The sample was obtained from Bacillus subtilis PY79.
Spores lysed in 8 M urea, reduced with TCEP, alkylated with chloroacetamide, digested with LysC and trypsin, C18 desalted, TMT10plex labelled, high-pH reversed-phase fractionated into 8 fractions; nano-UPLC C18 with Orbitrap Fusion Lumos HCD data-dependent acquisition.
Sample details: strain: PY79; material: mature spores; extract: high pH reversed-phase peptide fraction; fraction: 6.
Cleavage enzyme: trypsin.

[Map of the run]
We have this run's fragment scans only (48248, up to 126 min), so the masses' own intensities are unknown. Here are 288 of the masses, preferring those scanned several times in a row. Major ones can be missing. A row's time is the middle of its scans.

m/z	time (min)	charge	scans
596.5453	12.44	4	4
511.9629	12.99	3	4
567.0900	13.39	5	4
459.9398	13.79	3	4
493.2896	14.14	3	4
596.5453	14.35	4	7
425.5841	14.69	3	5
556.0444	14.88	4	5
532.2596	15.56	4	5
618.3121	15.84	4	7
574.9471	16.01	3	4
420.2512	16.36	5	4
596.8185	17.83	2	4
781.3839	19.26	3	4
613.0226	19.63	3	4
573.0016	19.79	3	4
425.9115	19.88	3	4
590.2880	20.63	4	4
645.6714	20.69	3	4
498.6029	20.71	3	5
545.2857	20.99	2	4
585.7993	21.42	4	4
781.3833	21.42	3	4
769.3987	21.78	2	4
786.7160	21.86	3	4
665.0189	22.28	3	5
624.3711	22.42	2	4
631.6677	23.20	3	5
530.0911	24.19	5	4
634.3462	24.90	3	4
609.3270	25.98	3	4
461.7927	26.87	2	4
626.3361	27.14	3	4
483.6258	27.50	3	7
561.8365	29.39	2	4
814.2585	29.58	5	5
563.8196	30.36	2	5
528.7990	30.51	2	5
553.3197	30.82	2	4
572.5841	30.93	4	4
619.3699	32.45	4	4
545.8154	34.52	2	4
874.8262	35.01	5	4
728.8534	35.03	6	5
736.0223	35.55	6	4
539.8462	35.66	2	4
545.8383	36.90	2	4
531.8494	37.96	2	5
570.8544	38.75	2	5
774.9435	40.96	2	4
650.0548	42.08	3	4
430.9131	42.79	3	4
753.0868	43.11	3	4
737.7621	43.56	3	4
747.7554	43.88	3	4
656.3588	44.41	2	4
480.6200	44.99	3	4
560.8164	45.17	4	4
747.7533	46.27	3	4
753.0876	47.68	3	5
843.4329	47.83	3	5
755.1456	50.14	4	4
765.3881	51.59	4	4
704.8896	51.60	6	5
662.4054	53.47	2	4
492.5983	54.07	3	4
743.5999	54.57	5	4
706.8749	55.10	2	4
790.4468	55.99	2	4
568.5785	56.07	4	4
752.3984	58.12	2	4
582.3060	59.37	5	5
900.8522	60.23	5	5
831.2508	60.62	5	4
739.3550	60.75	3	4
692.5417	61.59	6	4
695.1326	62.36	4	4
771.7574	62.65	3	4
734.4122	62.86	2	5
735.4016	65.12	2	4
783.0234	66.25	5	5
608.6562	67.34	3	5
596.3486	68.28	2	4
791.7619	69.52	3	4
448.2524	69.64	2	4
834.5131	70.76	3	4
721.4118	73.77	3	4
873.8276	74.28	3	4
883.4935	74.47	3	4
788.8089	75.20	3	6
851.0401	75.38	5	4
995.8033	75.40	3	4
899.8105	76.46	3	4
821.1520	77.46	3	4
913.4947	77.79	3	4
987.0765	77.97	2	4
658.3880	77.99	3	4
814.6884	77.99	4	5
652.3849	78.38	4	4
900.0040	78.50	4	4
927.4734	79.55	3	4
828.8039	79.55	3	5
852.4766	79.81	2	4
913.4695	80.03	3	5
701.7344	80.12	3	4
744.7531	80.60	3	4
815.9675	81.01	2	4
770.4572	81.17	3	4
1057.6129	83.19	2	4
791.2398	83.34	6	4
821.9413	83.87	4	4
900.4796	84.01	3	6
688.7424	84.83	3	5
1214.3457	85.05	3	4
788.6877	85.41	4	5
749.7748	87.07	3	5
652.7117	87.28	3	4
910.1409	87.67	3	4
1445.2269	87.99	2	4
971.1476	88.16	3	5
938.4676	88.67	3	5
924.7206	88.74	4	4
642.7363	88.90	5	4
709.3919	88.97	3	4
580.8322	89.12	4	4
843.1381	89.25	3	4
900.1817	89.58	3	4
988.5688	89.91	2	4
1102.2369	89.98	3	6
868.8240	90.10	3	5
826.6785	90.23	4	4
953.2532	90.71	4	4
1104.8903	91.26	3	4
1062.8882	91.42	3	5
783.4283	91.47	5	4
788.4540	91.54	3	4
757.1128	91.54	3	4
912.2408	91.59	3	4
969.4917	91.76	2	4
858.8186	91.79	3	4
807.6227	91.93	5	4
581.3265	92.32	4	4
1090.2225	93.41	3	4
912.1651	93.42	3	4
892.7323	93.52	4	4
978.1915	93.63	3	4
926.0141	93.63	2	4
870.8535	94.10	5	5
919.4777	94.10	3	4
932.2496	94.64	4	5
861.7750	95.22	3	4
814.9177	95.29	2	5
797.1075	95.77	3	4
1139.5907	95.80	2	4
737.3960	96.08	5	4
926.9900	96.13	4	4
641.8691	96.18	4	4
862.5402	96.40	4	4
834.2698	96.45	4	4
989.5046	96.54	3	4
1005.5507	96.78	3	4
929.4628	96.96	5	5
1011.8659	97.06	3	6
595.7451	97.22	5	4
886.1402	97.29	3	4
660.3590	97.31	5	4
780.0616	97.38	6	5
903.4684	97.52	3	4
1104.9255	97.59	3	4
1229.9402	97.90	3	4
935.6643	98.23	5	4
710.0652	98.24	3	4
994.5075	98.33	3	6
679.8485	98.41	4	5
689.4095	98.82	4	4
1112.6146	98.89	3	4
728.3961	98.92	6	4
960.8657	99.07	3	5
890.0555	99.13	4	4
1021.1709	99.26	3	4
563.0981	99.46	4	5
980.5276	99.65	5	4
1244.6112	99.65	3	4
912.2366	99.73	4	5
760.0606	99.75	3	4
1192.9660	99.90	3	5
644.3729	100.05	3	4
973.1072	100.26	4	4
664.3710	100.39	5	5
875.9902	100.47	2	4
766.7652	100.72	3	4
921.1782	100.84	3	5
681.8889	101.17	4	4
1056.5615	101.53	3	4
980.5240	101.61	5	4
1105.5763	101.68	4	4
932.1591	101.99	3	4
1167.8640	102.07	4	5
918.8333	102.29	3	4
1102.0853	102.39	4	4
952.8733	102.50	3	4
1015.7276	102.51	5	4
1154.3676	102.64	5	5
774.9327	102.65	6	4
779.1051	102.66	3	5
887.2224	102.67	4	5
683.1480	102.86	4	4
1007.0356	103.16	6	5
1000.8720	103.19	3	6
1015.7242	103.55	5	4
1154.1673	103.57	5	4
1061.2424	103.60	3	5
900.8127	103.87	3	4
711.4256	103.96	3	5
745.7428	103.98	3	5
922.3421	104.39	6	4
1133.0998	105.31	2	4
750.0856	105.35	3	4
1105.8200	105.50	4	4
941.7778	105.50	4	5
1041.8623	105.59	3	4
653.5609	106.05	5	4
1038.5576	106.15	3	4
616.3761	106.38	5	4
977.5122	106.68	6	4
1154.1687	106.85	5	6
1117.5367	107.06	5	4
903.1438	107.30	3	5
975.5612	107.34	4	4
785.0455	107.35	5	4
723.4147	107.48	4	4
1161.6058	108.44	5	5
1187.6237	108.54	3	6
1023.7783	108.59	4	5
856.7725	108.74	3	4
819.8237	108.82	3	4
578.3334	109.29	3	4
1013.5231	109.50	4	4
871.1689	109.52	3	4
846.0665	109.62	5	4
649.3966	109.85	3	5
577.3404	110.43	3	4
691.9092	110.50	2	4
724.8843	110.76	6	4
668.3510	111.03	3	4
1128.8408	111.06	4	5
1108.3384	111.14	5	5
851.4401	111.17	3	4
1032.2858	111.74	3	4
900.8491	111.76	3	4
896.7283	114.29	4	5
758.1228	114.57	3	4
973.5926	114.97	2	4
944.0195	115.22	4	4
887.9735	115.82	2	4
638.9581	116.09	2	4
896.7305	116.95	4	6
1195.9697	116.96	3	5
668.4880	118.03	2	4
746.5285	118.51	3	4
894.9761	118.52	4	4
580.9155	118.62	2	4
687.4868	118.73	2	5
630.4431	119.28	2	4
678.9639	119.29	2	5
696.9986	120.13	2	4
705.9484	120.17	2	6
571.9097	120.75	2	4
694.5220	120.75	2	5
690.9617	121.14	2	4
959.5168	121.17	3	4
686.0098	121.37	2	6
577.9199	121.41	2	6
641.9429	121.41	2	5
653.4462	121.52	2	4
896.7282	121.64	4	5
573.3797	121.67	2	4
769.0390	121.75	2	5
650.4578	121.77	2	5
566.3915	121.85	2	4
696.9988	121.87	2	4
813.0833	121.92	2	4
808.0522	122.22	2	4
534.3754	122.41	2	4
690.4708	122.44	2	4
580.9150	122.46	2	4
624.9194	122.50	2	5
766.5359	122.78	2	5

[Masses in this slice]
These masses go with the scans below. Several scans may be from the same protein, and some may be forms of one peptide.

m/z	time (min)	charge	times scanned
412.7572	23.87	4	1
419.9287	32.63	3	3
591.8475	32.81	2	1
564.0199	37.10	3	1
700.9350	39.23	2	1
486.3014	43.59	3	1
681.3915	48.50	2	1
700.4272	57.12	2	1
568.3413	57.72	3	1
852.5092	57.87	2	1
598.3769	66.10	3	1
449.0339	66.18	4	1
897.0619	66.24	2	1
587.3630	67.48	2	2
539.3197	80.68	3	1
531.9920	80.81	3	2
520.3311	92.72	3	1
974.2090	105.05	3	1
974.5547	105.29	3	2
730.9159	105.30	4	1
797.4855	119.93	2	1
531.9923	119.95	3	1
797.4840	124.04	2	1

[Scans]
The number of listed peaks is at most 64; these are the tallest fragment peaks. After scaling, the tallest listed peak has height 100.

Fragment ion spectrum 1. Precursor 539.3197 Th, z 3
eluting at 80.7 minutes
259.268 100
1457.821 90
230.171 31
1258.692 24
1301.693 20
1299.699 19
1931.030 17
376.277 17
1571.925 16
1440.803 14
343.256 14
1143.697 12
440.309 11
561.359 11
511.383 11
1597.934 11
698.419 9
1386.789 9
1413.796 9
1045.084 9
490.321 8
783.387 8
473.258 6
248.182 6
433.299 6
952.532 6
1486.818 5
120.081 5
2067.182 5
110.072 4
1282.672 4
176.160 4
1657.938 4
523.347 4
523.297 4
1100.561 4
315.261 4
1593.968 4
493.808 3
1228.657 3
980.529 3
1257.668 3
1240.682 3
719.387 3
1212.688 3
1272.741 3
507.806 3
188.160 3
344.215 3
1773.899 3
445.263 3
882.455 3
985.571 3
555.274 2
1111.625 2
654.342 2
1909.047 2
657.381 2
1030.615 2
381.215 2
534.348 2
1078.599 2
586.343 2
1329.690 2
Fragment matches: none made
Best hit: no peptide assigned

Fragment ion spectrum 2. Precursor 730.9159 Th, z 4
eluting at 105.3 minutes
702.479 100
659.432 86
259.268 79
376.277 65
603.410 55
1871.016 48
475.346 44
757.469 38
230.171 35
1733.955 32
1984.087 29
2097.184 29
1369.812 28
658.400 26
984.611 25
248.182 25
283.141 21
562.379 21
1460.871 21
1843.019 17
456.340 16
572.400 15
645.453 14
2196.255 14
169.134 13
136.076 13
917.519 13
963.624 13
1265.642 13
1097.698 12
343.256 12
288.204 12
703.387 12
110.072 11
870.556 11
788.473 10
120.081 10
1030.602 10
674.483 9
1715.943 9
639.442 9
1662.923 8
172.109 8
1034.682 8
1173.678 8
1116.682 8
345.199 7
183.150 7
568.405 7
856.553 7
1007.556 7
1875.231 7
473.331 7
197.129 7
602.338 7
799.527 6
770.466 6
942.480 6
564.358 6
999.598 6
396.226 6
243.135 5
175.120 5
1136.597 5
Fragment matches:
120.081: F immonium
136.076: Y immonium
169.134: int(VP-28)
197.129: int(VP)
230.171: intact tag
243.135: int(IE)
283.141: int(PGQ)
343.256: b1
376.277: y1
396.226: int(PGQL)
456.340: b2
475.346: y2
562.379: y3
603.410: b3
659.432: y4
674.483: a4
702.479: b4
770.466: y5-18
788.473: y5
799.527: b5
856.553: b6
917.519: y6
984.611: b7
1030.602: y7
1097.698: b8
1369.812: b11
Best hit: [TMT6plex]-LLFVPGQLSQGAYSSIIEEPSVK[TMT6plex]
Conf.: 99%

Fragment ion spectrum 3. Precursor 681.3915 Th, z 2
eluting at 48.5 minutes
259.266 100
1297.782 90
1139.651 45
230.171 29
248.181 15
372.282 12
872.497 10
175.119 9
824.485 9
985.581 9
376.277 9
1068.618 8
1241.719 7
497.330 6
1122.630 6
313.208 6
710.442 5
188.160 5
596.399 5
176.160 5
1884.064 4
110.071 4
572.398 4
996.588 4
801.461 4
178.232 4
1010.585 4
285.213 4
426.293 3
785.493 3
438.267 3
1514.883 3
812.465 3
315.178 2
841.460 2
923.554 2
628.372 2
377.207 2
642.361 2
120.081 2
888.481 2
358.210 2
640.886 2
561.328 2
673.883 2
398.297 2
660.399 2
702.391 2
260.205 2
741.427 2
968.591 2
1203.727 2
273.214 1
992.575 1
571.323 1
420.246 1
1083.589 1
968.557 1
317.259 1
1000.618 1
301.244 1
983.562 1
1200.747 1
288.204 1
Fragment matches:
175.119: y1
230.171: intact tag
288.204: y2
358.210: y3-17
377.207: b1
426.293: b2-64
497.330: b3-64
561.328: b3
571.323: y5-17
596.399: b4-64
660.399: b4
702.391: y6
710.442: b5-64
801.461: y7
824.485: b6-64
872.497: y8
888.481: b6
923.554: b7-64
968.557: y9-17
985.581: y9
1010.585: b8-64
Best hit: [TMT6plex]-M[Oxidation]IAVNNVSLR
Conf.: 90%

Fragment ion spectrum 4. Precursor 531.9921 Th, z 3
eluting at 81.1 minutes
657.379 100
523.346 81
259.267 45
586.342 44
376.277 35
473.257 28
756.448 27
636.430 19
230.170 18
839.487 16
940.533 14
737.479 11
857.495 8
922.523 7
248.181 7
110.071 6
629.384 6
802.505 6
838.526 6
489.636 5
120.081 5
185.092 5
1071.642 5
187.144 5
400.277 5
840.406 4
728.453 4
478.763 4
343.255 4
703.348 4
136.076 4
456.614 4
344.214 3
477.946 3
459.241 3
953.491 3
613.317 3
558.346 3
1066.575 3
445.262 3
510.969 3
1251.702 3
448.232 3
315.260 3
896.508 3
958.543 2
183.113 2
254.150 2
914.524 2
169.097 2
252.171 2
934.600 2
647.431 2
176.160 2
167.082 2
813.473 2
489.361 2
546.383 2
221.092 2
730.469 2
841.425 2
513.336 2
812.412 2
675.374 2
Fragment matches:
120.081: F immonium
230.170: intact tag
344.214: b1
376.277: y1
445.262: a2
473.257: b2
523.346: y2
558.346: a3
586.342: b3
629.384: a4
636.430: y3
657.379: b4
728.453: a5
737.479: y4
756.448: b5
838.526: y5
839.487: b6-18
857.495: b6
940.533: b7-18
958.543: b7
Best hit: [TMT6plex]-NELAVTTLFK[TMT6plex]
Conf.: 99%

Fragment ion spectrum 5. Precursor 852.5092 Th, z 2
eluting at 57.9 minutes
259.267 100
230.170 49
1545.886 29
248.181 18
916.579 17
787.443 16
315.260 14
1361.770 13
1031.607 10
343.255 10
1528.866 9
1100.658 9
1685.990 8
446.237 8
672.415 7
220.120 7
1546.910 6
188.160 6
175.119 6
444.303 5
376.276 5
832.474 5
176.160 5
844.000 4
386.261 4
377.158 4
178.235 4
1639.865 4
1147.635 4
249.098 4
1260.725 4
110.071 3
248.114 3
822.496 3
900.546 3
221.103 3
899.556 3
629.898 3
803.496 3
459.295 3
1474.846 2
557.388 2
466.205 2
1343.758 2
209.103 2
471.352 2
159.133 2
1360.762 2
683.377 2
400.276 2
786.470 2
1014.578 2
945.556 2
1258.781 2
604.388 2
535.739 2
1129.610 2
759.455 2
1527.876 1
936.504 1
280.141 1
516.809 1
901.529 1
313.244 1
Fragment matches:
175.119: y1
230.170: intact tag
315.260: a1
343.255: b1
444.303: b2
446.237: y4
557.388: b3
672.415: b4
786.470: y5-17
787.443: b5
803.496: y5
899.556: y6-17
916.579: y6
1014.578: y7-17
1031.607: y7
1129.610: y8-17
1360.762: y10
1361.770: y10 iso1
Best hit: [TMT6plex]-ITLDDIK[TMT6plex]PSSR selected as M+1
Conf.: 99%

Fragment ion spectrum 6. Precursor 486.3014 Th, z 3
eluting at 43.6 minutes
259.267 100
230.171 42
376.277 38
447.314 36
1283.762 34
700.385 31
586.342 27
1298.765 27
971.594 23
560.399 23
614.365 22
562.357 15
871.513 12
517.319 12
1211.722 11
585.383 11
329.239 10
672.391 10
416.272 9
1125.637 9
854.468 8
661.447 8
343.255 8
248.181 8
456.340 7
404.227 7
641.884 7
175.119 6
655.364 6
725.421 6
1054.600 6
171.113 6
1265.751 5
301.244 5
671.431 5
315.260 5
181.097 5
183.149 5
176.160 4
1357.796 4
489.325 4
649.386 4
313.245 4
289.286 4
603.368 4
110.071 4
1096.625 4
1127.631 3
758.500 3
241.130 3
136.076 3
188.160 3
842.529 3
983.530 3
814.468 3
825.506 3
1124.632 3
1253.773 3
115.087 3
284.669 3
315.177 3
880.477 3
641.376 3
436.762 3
Fragment matches:
175.119: y1
230.171: intact tag
315.177: y3-18
315.260: a1
343.255: b1
404.227: y4
456.340: b2
562.357: b8(2+)
585.383: b3
614.365: y6
825.506: b5-17
842.529: b5
871.513: y8
983.530: y9-17
Best hit: [TMT6plex]-LLETRPIAGTR selected as M+1
Conf.: 99%

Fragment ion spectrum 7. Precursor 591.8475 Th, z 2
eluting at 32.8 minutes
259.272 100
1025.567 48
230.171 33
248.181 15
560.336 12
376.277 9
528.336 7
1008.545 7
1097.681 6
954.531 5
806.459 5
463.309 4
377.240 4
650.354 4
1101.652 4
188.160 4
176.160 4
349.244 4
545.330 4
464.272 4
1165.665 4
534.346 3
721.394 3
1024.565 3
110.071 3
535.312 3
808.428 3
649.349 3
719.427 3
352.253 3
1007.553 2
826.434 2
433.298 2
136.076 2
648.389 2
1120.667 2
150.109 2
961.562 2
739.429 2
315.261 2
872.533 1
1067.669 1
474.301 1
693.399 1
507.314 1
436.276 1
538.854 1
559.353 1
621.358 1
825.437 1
Fragment matches:
230.171: intact tag
349.244: a1
376.277: y1
377.240: b1
436.276: a2
463.309: y2
464.272: b2
507.314: a3
534.346: y3
535.312: b3
621.358: a4
648.389: y4
649.349: b4
719.427: y5
806.459: y6
Best hit: [TMT6plex]-FSANASK[TMT6plex]
Conf.: 90%

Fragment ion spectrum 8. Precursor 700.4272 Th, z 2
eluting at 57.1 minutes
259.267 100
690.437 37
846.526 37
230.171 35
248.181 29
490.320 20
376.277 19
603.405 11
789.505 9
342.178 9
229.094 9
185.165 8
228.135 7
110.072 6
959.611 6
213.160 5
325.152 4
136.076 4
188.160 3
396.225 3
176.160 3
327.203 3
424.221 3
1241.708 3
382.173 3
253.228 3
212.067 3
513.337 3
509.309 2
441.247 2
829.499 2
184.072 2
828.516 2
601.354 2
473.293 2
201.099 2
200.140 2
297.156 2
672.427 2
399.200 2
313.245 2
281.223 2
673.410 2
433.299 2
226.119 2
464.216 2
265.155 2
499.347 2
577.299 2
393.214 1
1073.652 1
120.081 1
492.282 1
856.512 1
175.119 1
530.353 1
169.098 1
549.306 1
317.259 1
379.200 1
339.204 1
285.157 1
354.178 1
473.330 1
Fragment matches: none made
Best hit: not identified

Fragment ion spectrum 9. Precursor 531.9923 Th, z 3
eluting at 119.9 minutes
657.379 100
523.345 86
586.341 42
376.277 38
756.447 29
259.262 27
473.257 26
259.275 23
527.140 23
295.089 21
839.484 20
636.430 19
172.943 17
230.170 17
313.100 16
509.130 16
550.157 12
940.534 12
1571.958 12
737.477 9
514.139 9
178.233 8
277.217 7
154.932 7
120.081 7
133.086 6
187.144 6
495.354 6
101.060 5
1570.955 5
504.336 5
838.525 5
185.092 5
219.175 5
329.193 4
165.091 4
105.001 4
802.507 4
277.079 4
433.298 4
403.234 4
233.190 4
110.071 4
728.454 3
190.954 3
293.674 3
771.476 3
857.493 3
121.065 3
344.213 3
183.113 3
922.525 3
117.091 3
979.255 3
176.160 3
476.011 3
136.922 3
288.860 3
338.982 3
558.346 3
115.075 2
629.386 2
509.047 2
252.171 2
The same precursor as scan 4, but 39 min later. The peaks in common include scan 4's b4, b5, b6, y1, y2, y3, y4 and y5.
Fragment matches:
120.081: F immonium
230.170: intact tag
344.213: b1
376.277: y1
473.257: b2
523.345: y2
558.346: a3
586.341: b3
629.386: a4
636.430: y3
657.379: b4
728.454: a5
737.477: y4
756.447: b5
838.525: y5
839.484: b6-18
857.493: b6
940.534: b7-18
Best hit: [TMT6plex]-NELAVTTLFK[TMT6plex]
Conf.: 99%

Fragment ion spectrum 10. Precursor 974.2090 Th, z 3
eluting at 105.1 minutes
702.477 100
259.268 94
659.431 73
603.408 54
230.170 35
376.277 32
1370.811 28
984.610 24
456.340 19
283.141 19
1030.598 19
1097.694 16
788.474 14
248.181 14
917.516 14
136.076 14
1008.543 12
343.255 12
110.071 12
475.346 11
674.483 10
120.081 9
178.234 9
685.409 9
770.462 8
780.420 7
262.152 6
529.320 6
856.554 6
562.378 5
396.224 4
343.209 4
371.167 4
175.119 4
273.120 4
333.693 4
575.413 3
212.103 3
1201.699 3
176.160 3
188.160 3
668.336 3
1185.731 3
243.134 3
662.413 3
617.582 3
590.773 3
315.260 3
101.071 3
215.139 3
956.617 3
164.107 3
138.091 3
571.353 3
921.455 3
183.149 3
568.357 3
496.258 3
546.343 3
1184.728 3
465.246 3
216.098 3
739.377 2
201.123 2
Same neutral mass as scan 2, in a different charge state and at about the same time. Recurring here: that scan's b8, y1, y2, y3, y4, y5, y6 and y7.
Fragment matches:
101.071: Q immonium
120.081: F immonium
136.076: Y immonium
201.123: int(LS)
215.139: int(IE-28)
216.098: int(SQ)
230.170: intact tag
243.134: int(IE)
273.120: int(SQG)
283.141: int(PGQ)
315.260: a1
343.255: b1
376.277: y1
396.224: int(PGQL)
456.340: b2
475.346: y2
562.378: y3
575.413: a3
603.408: b3
659.431: y4
674.483: a4
702.477: b4
770.462: y5-18
788.474: y5
856.554: b6
917.516: y6
956.617: a7
984.610: b7
1030.598: y7
1097.694: b8
1184.728: b9
1185.731: b9 iso1
Best hit: [TMT6plex]-LLFVPGQLSQGAYSSIIEEPSVK[TMT6plex]
Conf.: 90%

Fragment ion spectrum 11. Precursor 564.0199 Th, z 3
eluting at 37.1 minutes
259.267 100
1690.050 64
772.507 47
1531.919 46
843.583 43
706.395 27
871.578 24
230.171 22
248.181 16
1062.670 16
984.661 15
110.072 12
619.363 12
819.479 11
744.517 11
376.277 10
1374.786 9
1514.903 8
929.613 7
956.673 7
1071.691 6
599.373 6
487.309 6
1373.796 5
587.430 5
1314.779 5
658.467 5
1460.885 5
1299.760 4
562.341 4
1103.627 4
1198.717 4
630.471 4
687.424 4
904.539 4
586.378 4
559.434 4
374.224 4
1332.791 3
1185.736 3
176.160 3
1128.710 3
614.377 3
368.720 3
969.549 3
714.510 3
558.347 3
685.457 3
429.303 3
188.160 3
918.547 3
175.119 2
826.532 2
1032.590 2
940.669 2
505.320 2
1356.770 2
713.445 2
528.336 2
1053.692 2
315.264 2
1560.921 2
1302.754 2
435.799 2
Fragment matches:
230.171: intact tag
376.277: y1
487.309: y2-18
505.320: y2
558.347: prec-17(3+)
559.434: a1
562.341: y3
587.430: b1
619.363: y4
630.471: a2
658.467: b2
706.395: y5
744.517: a3
772.507: b3
819.479: y6
843.583: a4
871.578: b4
918.547: y7
956.673: a5
984.661: b5
1032.590: y8
1053.692: b6-18
1071.691: b6
1103.627: y9
1128.710: b7
1185.736: b8
1314.779: b9
1690.050: prec
Best hit: [TMT6plex]-K[TMT6plex]ANVLSGGEK[TMT6plex]
Conf.: 99%

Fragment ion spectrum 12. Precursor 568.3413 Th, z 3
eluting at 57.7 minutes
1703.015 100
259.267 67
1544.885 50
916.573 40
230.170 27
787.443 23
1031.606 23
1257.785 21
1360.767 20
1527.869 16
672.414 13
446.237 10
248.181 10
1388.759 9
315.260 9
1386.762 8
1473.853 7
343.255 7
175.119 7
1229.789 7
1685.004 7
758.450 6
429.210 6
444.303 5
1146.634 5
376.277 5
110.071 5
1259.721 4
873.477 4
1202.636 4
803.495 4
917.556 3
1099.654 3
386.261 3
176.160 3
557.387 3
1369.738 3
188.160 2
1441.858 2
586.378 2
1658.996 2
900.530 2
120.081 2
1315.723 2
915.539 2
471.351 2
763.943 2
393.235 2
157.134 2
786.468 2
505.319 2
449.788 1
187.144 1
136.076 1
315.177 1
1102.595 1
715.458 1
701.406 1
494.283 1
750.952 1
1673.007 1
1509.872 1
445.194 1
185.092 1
Fragment matches:
175.119: y1
230.170: intact tag
315.260: a1
343.255: b1
429.210: y4-17
444.303: b2
445.194: int(TLDD)
446.237: y4
449.788: y6-18(2+)
557.387: b3
586.378: int(DIK[TMT6plex])
672.414: b4
701.406: int(DDIK[TMT6plex])
786.468: y5-17
787.443: b5
803.495: y5
900.530: b6
916.573: y6
1031.606: y7
1146.634: y8
1229.789: a7
1257.785: b7
1259.721: y9
1360.767: y10
1441.858: b9
1703.015: prec
Best hit: [TMT6plex]-ITLDDIK[TMT6plex]PSSR
Conf.: 99%

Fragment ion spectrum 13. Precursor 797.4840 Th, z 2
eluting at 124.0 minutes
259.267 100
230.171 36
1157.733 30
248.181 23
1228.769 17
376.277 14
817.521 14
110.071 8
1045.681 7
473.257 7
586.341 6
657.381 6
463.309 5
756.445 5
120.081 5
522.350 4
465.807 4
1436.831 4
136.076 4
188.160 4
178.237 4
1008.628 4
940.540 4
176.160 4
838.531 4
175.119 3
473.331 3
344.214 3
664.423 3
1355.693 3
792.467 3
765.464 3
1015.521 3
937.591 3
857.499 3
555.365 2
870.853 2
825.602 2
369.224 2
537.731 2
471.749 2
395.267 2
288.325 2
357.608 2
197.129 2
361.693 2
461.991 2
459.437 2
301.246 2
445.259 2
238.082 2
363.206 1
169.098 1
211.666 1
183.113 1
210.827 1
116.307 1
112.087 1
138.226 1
The same neutral mass as scan 4, at another charge, but 43 min later. Recurring here: that scan's b1, b2, b3, b4, b5, b6, y1 and y5.
Fragment matches:
120.081: F immonium
230.171: intact tag
344.214: b1
376.277: y1
445.259: a2
473.257: b2
586.341: b3
657.381: b4
756.445: b5
838.531: y5
857.499: b6
937.591: y6
940.540: b7-18
1008.628: y7
Best hit: [TMT6plex]-NELAVTTLFK[TMT6plex]
Conf.: 99%

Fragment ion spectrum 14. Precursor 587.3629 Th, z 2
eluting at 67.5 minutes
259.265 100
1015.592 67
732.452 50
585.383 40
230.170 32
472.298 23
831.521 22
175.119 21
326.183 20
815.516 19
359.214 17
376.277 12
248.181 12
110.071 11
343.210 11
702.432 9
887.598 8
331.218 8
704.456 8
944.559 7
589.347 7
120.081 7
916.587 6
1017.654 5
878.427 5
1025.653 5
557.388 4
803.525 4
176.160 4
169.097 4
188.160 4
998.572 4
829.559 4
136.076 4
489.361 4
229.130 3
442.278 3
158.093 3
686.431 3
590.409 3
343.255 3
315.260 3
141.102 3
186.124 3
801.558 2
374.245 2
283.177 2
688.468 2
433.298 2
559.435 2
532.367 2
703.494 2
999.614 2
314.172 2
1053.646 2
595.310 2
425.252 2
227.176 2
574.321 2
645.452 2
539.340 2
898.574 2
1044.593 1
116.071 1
Fragment matches:
120.081: F immonium
141.102: int(PA-28)
158.093: y1-17
169.097: int(PA)
175.119: y1
227.176: int(LL)
229.130: y2-17
230.170: intact tag
326.183: y3-17
331.218: a1
343.210: y3
359.214: b1
374.245: int(LLF)
425.252: y4-17
442.278: y4
472.298: b2
557.388: a3
585.383: b3
589.347: y5
702.432: y6
704.456: a4
732.452: b4
803.525: a5
815.516: y7
831.521: b5
999.614: b7
Best hit: [TMT6plex]-ELLFVPAR
Conf.: 99%

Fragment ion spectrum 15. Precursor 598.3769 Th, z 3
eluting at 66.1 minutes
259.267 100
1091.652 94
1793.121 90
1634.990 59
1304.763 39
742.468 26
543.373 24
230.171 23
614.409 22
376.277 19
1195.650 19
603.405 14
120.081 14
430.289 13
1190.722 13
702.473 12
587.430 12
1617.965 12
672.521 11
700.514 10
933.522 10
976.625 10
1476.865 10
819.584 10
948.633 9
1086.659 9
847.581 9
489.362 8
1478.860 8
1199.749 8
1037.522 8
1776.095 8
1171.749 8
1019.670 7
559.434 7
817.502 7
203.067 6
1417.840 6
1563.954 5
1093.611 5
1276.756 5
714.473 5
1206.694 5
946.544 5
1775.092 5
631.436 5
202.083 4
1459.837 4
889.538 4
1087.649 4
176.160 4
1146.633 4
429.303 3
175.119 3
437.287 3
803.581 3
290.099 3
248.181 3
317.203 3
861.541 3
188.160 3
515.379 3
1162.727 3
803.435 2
Fragment matches:
120.081: F immonium
230.171: intact tag
376.277: y1
489.362: y2
559.434: a1
587.430: b1
603.405: y3
672.521: a2
700.514: b2
702.473: y4
817.502: y5
819.584: a3
847.581: b3
946.544: y6
948.633: a4
976.625: b4
1091.652: b5
1093.611: y7
1162.727: a6
1190.722: b6
1206.694: y8
1304.763: b7
1417.840: b8
1793.121: prec
Best hit: [TMT6plex]-K[TMT6plex]LFEDVNIK[TMT6plex]
Conf.: 99%

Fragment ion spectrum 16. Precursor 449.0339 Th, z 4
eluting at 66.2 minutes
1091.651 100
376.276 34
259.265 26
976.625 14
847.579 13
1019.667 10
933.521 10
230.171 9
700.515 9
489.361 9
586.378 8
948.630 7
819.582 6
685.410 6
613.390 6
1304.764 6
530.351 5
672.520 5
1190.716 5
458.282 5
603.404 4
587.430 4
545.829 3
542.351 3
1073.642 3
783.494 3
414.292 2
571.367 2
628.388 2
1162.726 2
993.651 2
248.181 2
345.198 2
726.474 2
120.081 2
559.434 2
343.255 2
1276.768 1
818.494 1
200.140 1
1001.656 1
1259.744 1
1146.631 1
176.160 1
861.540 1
The same neutral mass as scan 15, in a different charge state and at about the same time. Recurring here: scan 15's b3, b4, b5, b6, b7, y1, y2 and y3.
Fragment matches:
120.081: F immonium
230.171: intact tag
376.276: y1
489.361: y2
559.434: a1
586.378: y3-17
587.430: b1
603.404: y3
672.520: a2
700.515: b2
819.582: a3
847.579: b3
948.630: a4
976.625: b4
1073.642: b5-18
1091.651: b5
1162.726: a6
1190.716: b6
1276.768: a7
1304.764: b7
Best hit: [TMT6plex]-K[TMT6plex]LFEDVNIK[TMT6plex]
Conf.: 99%

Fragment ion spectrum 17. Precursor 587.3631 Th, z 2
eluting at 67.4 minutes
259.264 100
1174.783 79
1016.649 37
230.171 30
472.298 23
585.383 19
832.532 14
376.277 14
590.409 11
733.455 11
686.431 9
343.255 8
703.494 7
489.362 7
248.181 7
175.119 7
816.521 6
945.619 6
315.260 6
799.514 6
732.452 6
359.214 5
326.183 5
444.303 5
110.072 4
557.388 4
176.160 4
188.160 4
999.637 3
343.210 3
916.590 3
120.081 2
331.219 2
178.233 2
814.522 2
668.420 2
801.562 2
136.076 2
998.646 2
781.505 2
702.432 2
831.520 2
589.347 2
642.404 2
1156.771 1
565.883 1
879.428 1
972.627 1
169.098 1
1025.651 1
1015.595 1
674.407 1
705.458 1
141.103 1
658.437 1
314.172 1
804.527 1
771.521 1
Same precursor as scan 14 and at about the same time. Shared peaks include scan 14's b2, b3, b4, b5, y1, y3, y5 and y6.
Fragment matches:
120.081: F immonium
175.119: y1
230.171: intact tag
326.183: y3-17
331.219: a1
343.210: y3
359.214: b1
444.303: a2
472.298: b2
557.388: a3
585.383: b3
589.347: y5
702.432: y6
732.452: b4
831.520: b5
Best hit: [TMT6plex]-ELLFVPAR
Conf.: 99%

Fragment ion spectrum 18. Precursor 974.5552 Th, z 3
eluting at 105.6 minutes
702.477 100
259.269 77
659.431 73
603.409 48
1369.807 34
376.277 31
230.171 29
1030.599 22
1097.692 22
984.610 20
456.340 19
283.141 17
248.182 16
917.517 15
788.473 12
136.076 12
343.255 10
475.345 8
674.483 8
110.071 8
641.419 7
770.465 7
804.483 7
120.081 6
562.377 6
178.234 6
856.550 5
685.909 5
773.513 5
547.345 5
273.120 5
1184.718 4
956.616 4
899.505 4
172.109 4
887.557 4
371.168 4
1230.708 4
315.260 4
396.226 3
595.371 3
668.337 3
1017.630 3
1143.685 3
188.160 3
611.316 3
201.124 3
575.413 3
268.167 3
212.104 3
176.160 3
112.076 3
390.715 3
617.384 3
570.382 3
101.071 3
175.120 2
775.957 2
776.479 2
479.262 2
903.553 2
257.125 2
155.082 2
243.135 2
Fragment matches:
101.071: Q immonium
120.081: F immonium
136.076: Y immonium
155.082: int(PG)
201.124: int(LS)
230.171: intact tag
243.135: int(IE)
257.125: int(QGA)
273.120: int(SQG)
283.141: int(PGQ)
315.260: a1
343.255: b1
376.277: y1
396.226: int(PGQL)
456.340: b2
475.345: y2
562.377: y3
575.413: a3
603.409: b3
611.316: int(PGQLSQ)
641.419: y4-18
659.431: y4
674.483: a4
702.477: b4
770.465: y5-18
788.473: y5
856.550: b6
899.505: y6-18
917.517: y6
956.616: a7
984.610: b7
1030.599: y7
1097.692: b8
1143.685: y8
1184.718: b9
1230.708: y9
1369.807: b11
Best hit: [TMT6plex]-LLFVPGQLSQGAYSSIIEEPSVK[TMT6plex] selected as M+1
Conf.: 99%

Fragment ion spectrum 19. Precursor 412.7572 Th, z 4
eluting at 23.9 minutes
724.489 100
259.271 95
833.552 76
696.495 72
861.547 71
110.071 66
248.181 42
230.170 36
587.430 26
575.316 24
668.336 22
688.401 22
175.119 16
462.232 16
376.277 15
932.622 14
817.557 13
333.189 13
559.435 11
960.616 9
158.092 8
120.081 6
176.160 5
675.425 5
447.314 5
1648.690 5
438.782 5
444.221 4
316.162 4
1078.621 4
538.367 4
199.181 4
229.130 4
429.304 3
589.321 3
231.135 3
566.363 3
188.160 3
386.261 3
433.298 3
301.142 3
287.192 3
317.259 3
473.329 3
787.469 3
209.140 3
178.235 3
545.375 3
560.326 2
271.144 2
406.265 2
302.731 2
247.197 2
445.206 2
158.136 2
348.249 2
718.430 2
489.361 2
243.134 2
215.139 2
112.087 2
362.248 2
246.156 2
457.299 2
Fragment matches:
110.071: H immonium
112.087: R-17 immonium
158.092: y1-17
175.119: y1
215.139: int(LE-28)
229.130: y2-17
230.170: intact tag
243.134: int(LE)
246.156: y2
316.162: y3-17
333.189: y3
444.221: y4-18
445.206: y4-17
462.232: y4
559.435: a1
575.316: y5
587.430: b1
688.401: y6
696.495: a2
724.489: b2
787.469: y7
833.552: a3
861.547: b3
932.622: a4
960.616: b4
Best hit: [TMT6plex]-K[TMT6plex]HHVLLESAR
Conf.: 99%

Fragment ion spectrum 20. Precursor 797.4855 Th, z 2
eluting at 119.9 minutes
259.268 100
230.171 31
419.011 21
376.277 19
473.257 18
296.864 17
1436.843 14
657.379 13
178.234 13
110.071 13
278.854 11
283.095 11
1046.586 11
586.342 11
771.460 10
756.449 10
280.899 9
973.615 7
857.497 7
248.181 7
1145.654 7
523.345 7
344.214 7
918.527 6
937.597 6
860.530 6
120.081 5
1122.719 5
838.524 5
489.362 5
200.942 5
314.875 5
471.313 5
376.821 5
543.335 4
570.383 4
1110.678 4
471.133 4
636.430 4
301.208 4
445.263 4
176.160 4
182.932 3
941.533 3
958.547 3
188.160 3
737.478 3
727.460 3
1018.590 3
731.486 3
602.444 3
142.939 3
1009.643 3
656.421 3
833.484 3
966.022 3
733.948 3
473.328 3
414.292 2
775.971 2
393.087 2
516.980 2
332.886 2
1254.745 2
The same neutral mass as scan 9, at another charge and at about the same time. The peaks in common include that scan's b4, b5, b6, y1, y2, y3, y4 and y5.
Fragment matches:
120.081: F immonium
230.171: intact tag
344.214: b1
376.277: y1
445.263: a2
473.257: b2
523.345: y2
586.342: b3
636.430: y3
657.379: b4
737.478: y4
756.449: b5
838.524: y5
857.497: b6
937.597: y6
958.547: b7
Best hit: [TMT6plex]-NELAVTTLFK[TMT6plex]
Conf.: 99%

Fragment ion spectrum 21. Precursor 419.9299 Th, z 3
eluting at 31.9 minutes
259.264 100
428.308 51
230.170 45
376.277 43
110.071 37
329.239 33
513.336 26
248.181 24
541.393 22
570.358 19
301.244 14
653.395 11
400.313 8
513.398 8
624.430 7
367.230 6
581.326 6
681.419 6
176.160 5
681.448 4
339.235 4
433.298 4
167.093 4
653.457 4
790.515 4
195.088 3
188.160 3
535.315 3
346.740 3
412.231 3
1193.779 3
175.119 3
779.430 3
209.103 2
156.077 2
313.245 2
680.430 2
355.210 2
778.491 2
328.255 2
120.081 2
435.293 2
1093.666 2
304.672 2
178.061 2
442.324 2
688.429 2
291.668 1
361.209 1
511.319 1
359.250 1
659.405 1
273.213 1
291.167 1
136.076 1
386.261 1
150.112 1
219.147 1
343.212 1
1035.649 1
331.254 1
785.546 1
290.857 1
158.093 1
Fragment matches:
110.071: H immonium
167.093: int(GH-28)
195.088: int(GH)
230.170: intact tag
301.244: a1
329.239: b1
359.250: y1-17
376.277: y1
400.313: a2
428.308: b2
513.336: y2
513.398: a3
541.393: b3
570.358: y3
624.430: b4-64
653.395: y4-64
681.448: b5-64
688.429: b4
Best hit: [TMT6plex]-VVIM[Oxidation]GHK[TMT6plex]
Conf.: 99%

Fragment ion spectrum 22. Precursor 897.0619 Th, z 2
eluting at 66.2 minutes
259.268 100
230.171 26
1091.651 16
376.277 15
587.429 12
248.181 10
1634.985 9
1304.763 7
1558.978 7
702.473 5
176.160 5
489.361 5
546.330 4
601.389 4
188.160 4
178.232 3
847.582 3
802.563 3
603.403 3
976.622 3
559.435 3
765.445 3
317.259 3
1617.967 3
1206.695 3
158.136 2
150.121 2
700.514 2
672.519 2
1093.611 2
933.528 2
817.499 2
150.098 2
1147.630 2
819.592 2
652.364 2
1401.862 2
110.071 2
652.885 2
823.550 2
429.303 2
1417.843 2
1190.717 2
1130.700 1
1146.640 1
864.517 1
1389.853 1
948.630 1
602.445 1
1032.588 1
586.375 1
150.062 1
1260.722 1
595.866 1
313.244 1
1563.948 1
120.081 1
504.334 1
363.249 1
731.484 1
Same neutral mass as scan 15, at another charge and at about the same time. The peaks in common include that scan's b8, y1, y2, y3, y4, y5, y7 and y8.
Fragment matches:
120.081: F immonium
230.171: intact tag
376.277: y1
489.361: y2
546.330: b5(2+)
559.435: a1
586.375: y3-17
587.429: b1
595.866: b6(2+)
603.403: y3
652.885: b7(2+)
672.519: a2
700.514: b2
702.473: y4
817.499: y5
819.592: a3
847.582: b3
948.630: a4
976.622: b4
1091.651: b5
1093.611: y7
1190.717: b6
1206.695: y8
1304.763: b7
1389.853: a8
1417.843: b8
Best hit: [TMT6plex]-K[TMT6plex]LFEDVNIK[TMT6plex]
Conf.: 99%

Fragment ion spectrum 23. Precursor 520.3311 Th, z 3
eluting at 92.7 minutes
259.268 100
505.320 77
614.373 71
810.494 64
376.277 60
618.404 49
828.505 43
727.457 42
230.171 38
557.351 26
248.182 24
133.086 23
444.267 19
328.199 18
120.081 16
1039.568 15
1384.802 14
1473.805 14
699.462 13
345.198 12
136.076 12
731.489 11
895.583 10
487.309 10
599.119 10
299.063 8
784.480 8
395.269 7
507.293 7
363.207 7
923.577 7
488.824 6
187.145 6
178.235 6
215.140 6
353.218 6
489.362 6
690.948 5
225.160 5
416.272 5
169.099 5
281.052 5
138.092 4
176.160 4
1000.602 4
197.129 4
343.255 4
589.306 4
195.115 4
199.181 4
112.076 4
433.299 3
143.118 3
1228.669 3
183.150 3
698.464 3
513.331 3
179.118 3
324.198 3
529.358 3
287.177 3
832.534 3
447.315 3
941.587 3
Fragment matches:
187.145: int(LT-28)
197.129: int(LT-18)
215.140: int(LT)
230.171: intact tag
345.198: b1
376.277: y1
416.272: a2
444.267: b2
487.309: y2-18
505.320: y2
529.358: a3
557.351: b3
614.373: b4
618.404: y3
699.462: a5
727.457: b5
731.489: y4
810.494: b6-18
828.505: b6
832.534: y5
923.577: b7-18
941.587: b7
Best hit: [TMT6plex]-DVLGLTLLEK[TMT6plex]
Conf.: 99%

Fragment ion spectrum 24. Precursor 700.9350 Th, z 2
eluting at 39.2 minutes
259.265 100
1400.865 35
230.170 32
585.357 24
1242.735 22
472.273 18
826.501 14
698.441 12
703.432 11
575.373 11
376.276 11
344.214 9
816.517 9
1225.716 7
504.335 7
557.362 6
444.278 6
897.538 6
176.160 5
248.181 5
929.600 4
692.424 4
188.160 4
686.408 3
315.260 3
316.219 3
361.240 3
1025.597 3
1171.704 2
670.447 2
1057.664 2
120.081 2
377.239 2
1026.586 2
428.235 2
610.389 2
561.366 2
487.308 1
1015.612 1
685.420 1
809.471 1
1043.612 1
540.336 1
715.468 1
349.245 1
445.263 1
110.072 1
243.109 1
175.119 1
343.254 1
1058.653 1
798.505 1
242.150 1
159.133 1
Fragment matches:
230.170: intact tag
242.150: int(QL)
316.219: a1
344.214: b1
376.276: y1
444.278: a2
472.273: b2
487.308: y2-17
504.335: y2
557.362: a3
575.373: y3
585.357: b3
670.447: a4
685.420: y4-18
686.408: y4-17
692.424: prec-17(2+)
698.441: b4
703.432: y4
798.505: a5
809.471: b5-17
816.517: y5
826.501: b5
897.538: b6
929.600: y6
1025.597: b7
1057.664: y7
1400.865: prec
Best hit: [TMT6plex]-NQLIQAQK[TMT6plex]
Conf.: 99%

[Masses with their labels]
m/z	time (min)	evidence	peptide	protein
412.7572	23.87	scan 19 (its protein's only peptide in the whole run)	[TMT6plex]-K[TMT6plex]HHVLLESAR	pabB (rests on one peptide)
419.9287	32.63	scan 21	[TMT6plex]-VVIM[Oxidation]GHK[TMT6plex]	ykpA
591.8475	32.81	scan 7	[TMT6plex]-FSANASK[TMT6plex]	ykpA
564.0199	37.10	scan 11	[TMT6plex]-K[TMT6plex]ANVLSGGEK[TMT6plex]	ykpA
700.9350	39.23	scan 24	[TMT6plex]-NQLIQAQK[TMT6plex]	cggR
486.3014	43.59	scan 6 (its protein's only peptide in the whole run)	[TMT6plex]-LLETRPIAGTR selected as M+1	pabB (rests on one peptide)
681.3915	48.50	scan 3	[TMT6plex]-M[Oxidation]IAVNNVSLR	ykpA
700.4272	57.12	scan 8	unlabelled	-
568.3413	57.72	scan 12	[TMT6plex]-ITLDDIK[TMT6plex]PSSR	ykpA
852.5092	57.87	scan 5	[TMT6plex]-ITLDDIK[TMT6plex]PSSR selected as M+1	ykpA
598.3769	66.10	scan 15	[TMT6plex]-K[TMT6plex]LFEDVNIK[TMT6plex]	ykpA
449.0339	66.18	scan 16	[TMT6plex]-K[TMT6plex]LFEDVNIK[TMT6plex]	ykpA
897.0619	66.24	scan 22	[TMT6plex]-K[TMT6plex]LFEDVNIK[TMT6plex]	ykpA
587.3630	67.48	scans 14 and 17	[TMT6plex]-ELLFVPAR	cggR
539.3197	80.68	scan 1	unlabelled	-
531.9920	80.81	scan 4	[TMT6plex]-NELAVTTLFK[TMT6plex]	ykpA
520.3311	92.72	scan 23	[TMT6plex]-DVLGLTLLEK[TMT6plex]	cggR
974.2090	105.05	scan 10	[TMT6plex]-LLFVPGQLSQGAYSSIIEEPSVK[TMT6plex]	cggR
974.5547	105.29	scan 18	[TMT6plex]-LLFVPGQLSQGAYSSIIEEPSVK[TMT6plex] selected as M+1	cggR
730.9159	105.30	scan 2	[TMT6plex]-LLFVPGQLSQGAYSSIIEEPSVK[TMT6plex]	cggR
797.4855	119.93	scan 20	[TMT6plex]-NELAVTTLFK[TMT6plex]	ykpA
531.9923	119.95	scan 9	[TMT6plex]-NELAVTTLFK[TMT6plex]	ykpA
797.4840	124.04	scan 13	[TMT6plex]-NELAVTTLFK[TMT6plex]	ykpA

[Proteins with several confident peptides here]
- Scans 2, 10, 14, 17, 18, 23 and 24: 4 peptides of Central glycolytic genes regulator (cggR, O32253). These scans cover residues 2-9, 90-99, 168-175 and 203-225 of its 340 residues.
- Scans 3, 4, 5, 7, 9, 11, 12, 13, 15, 16, 20, 21 and 22: 7 peptides of Uncharacterized ABC transporter ATP-binding protein YkpA (ykpA, O31716). These scans cover residues 1-10, 15-23, 84-90, 272-278, 292-302, 354-363 and 436-445 of its 540 residues.
- Scans 6 and 19: 2 peptides of Aminodeoxychorismate synthase component 1 (pabB, P28820). These scans cover residues 30-39 and 276-286 of its 470 residues.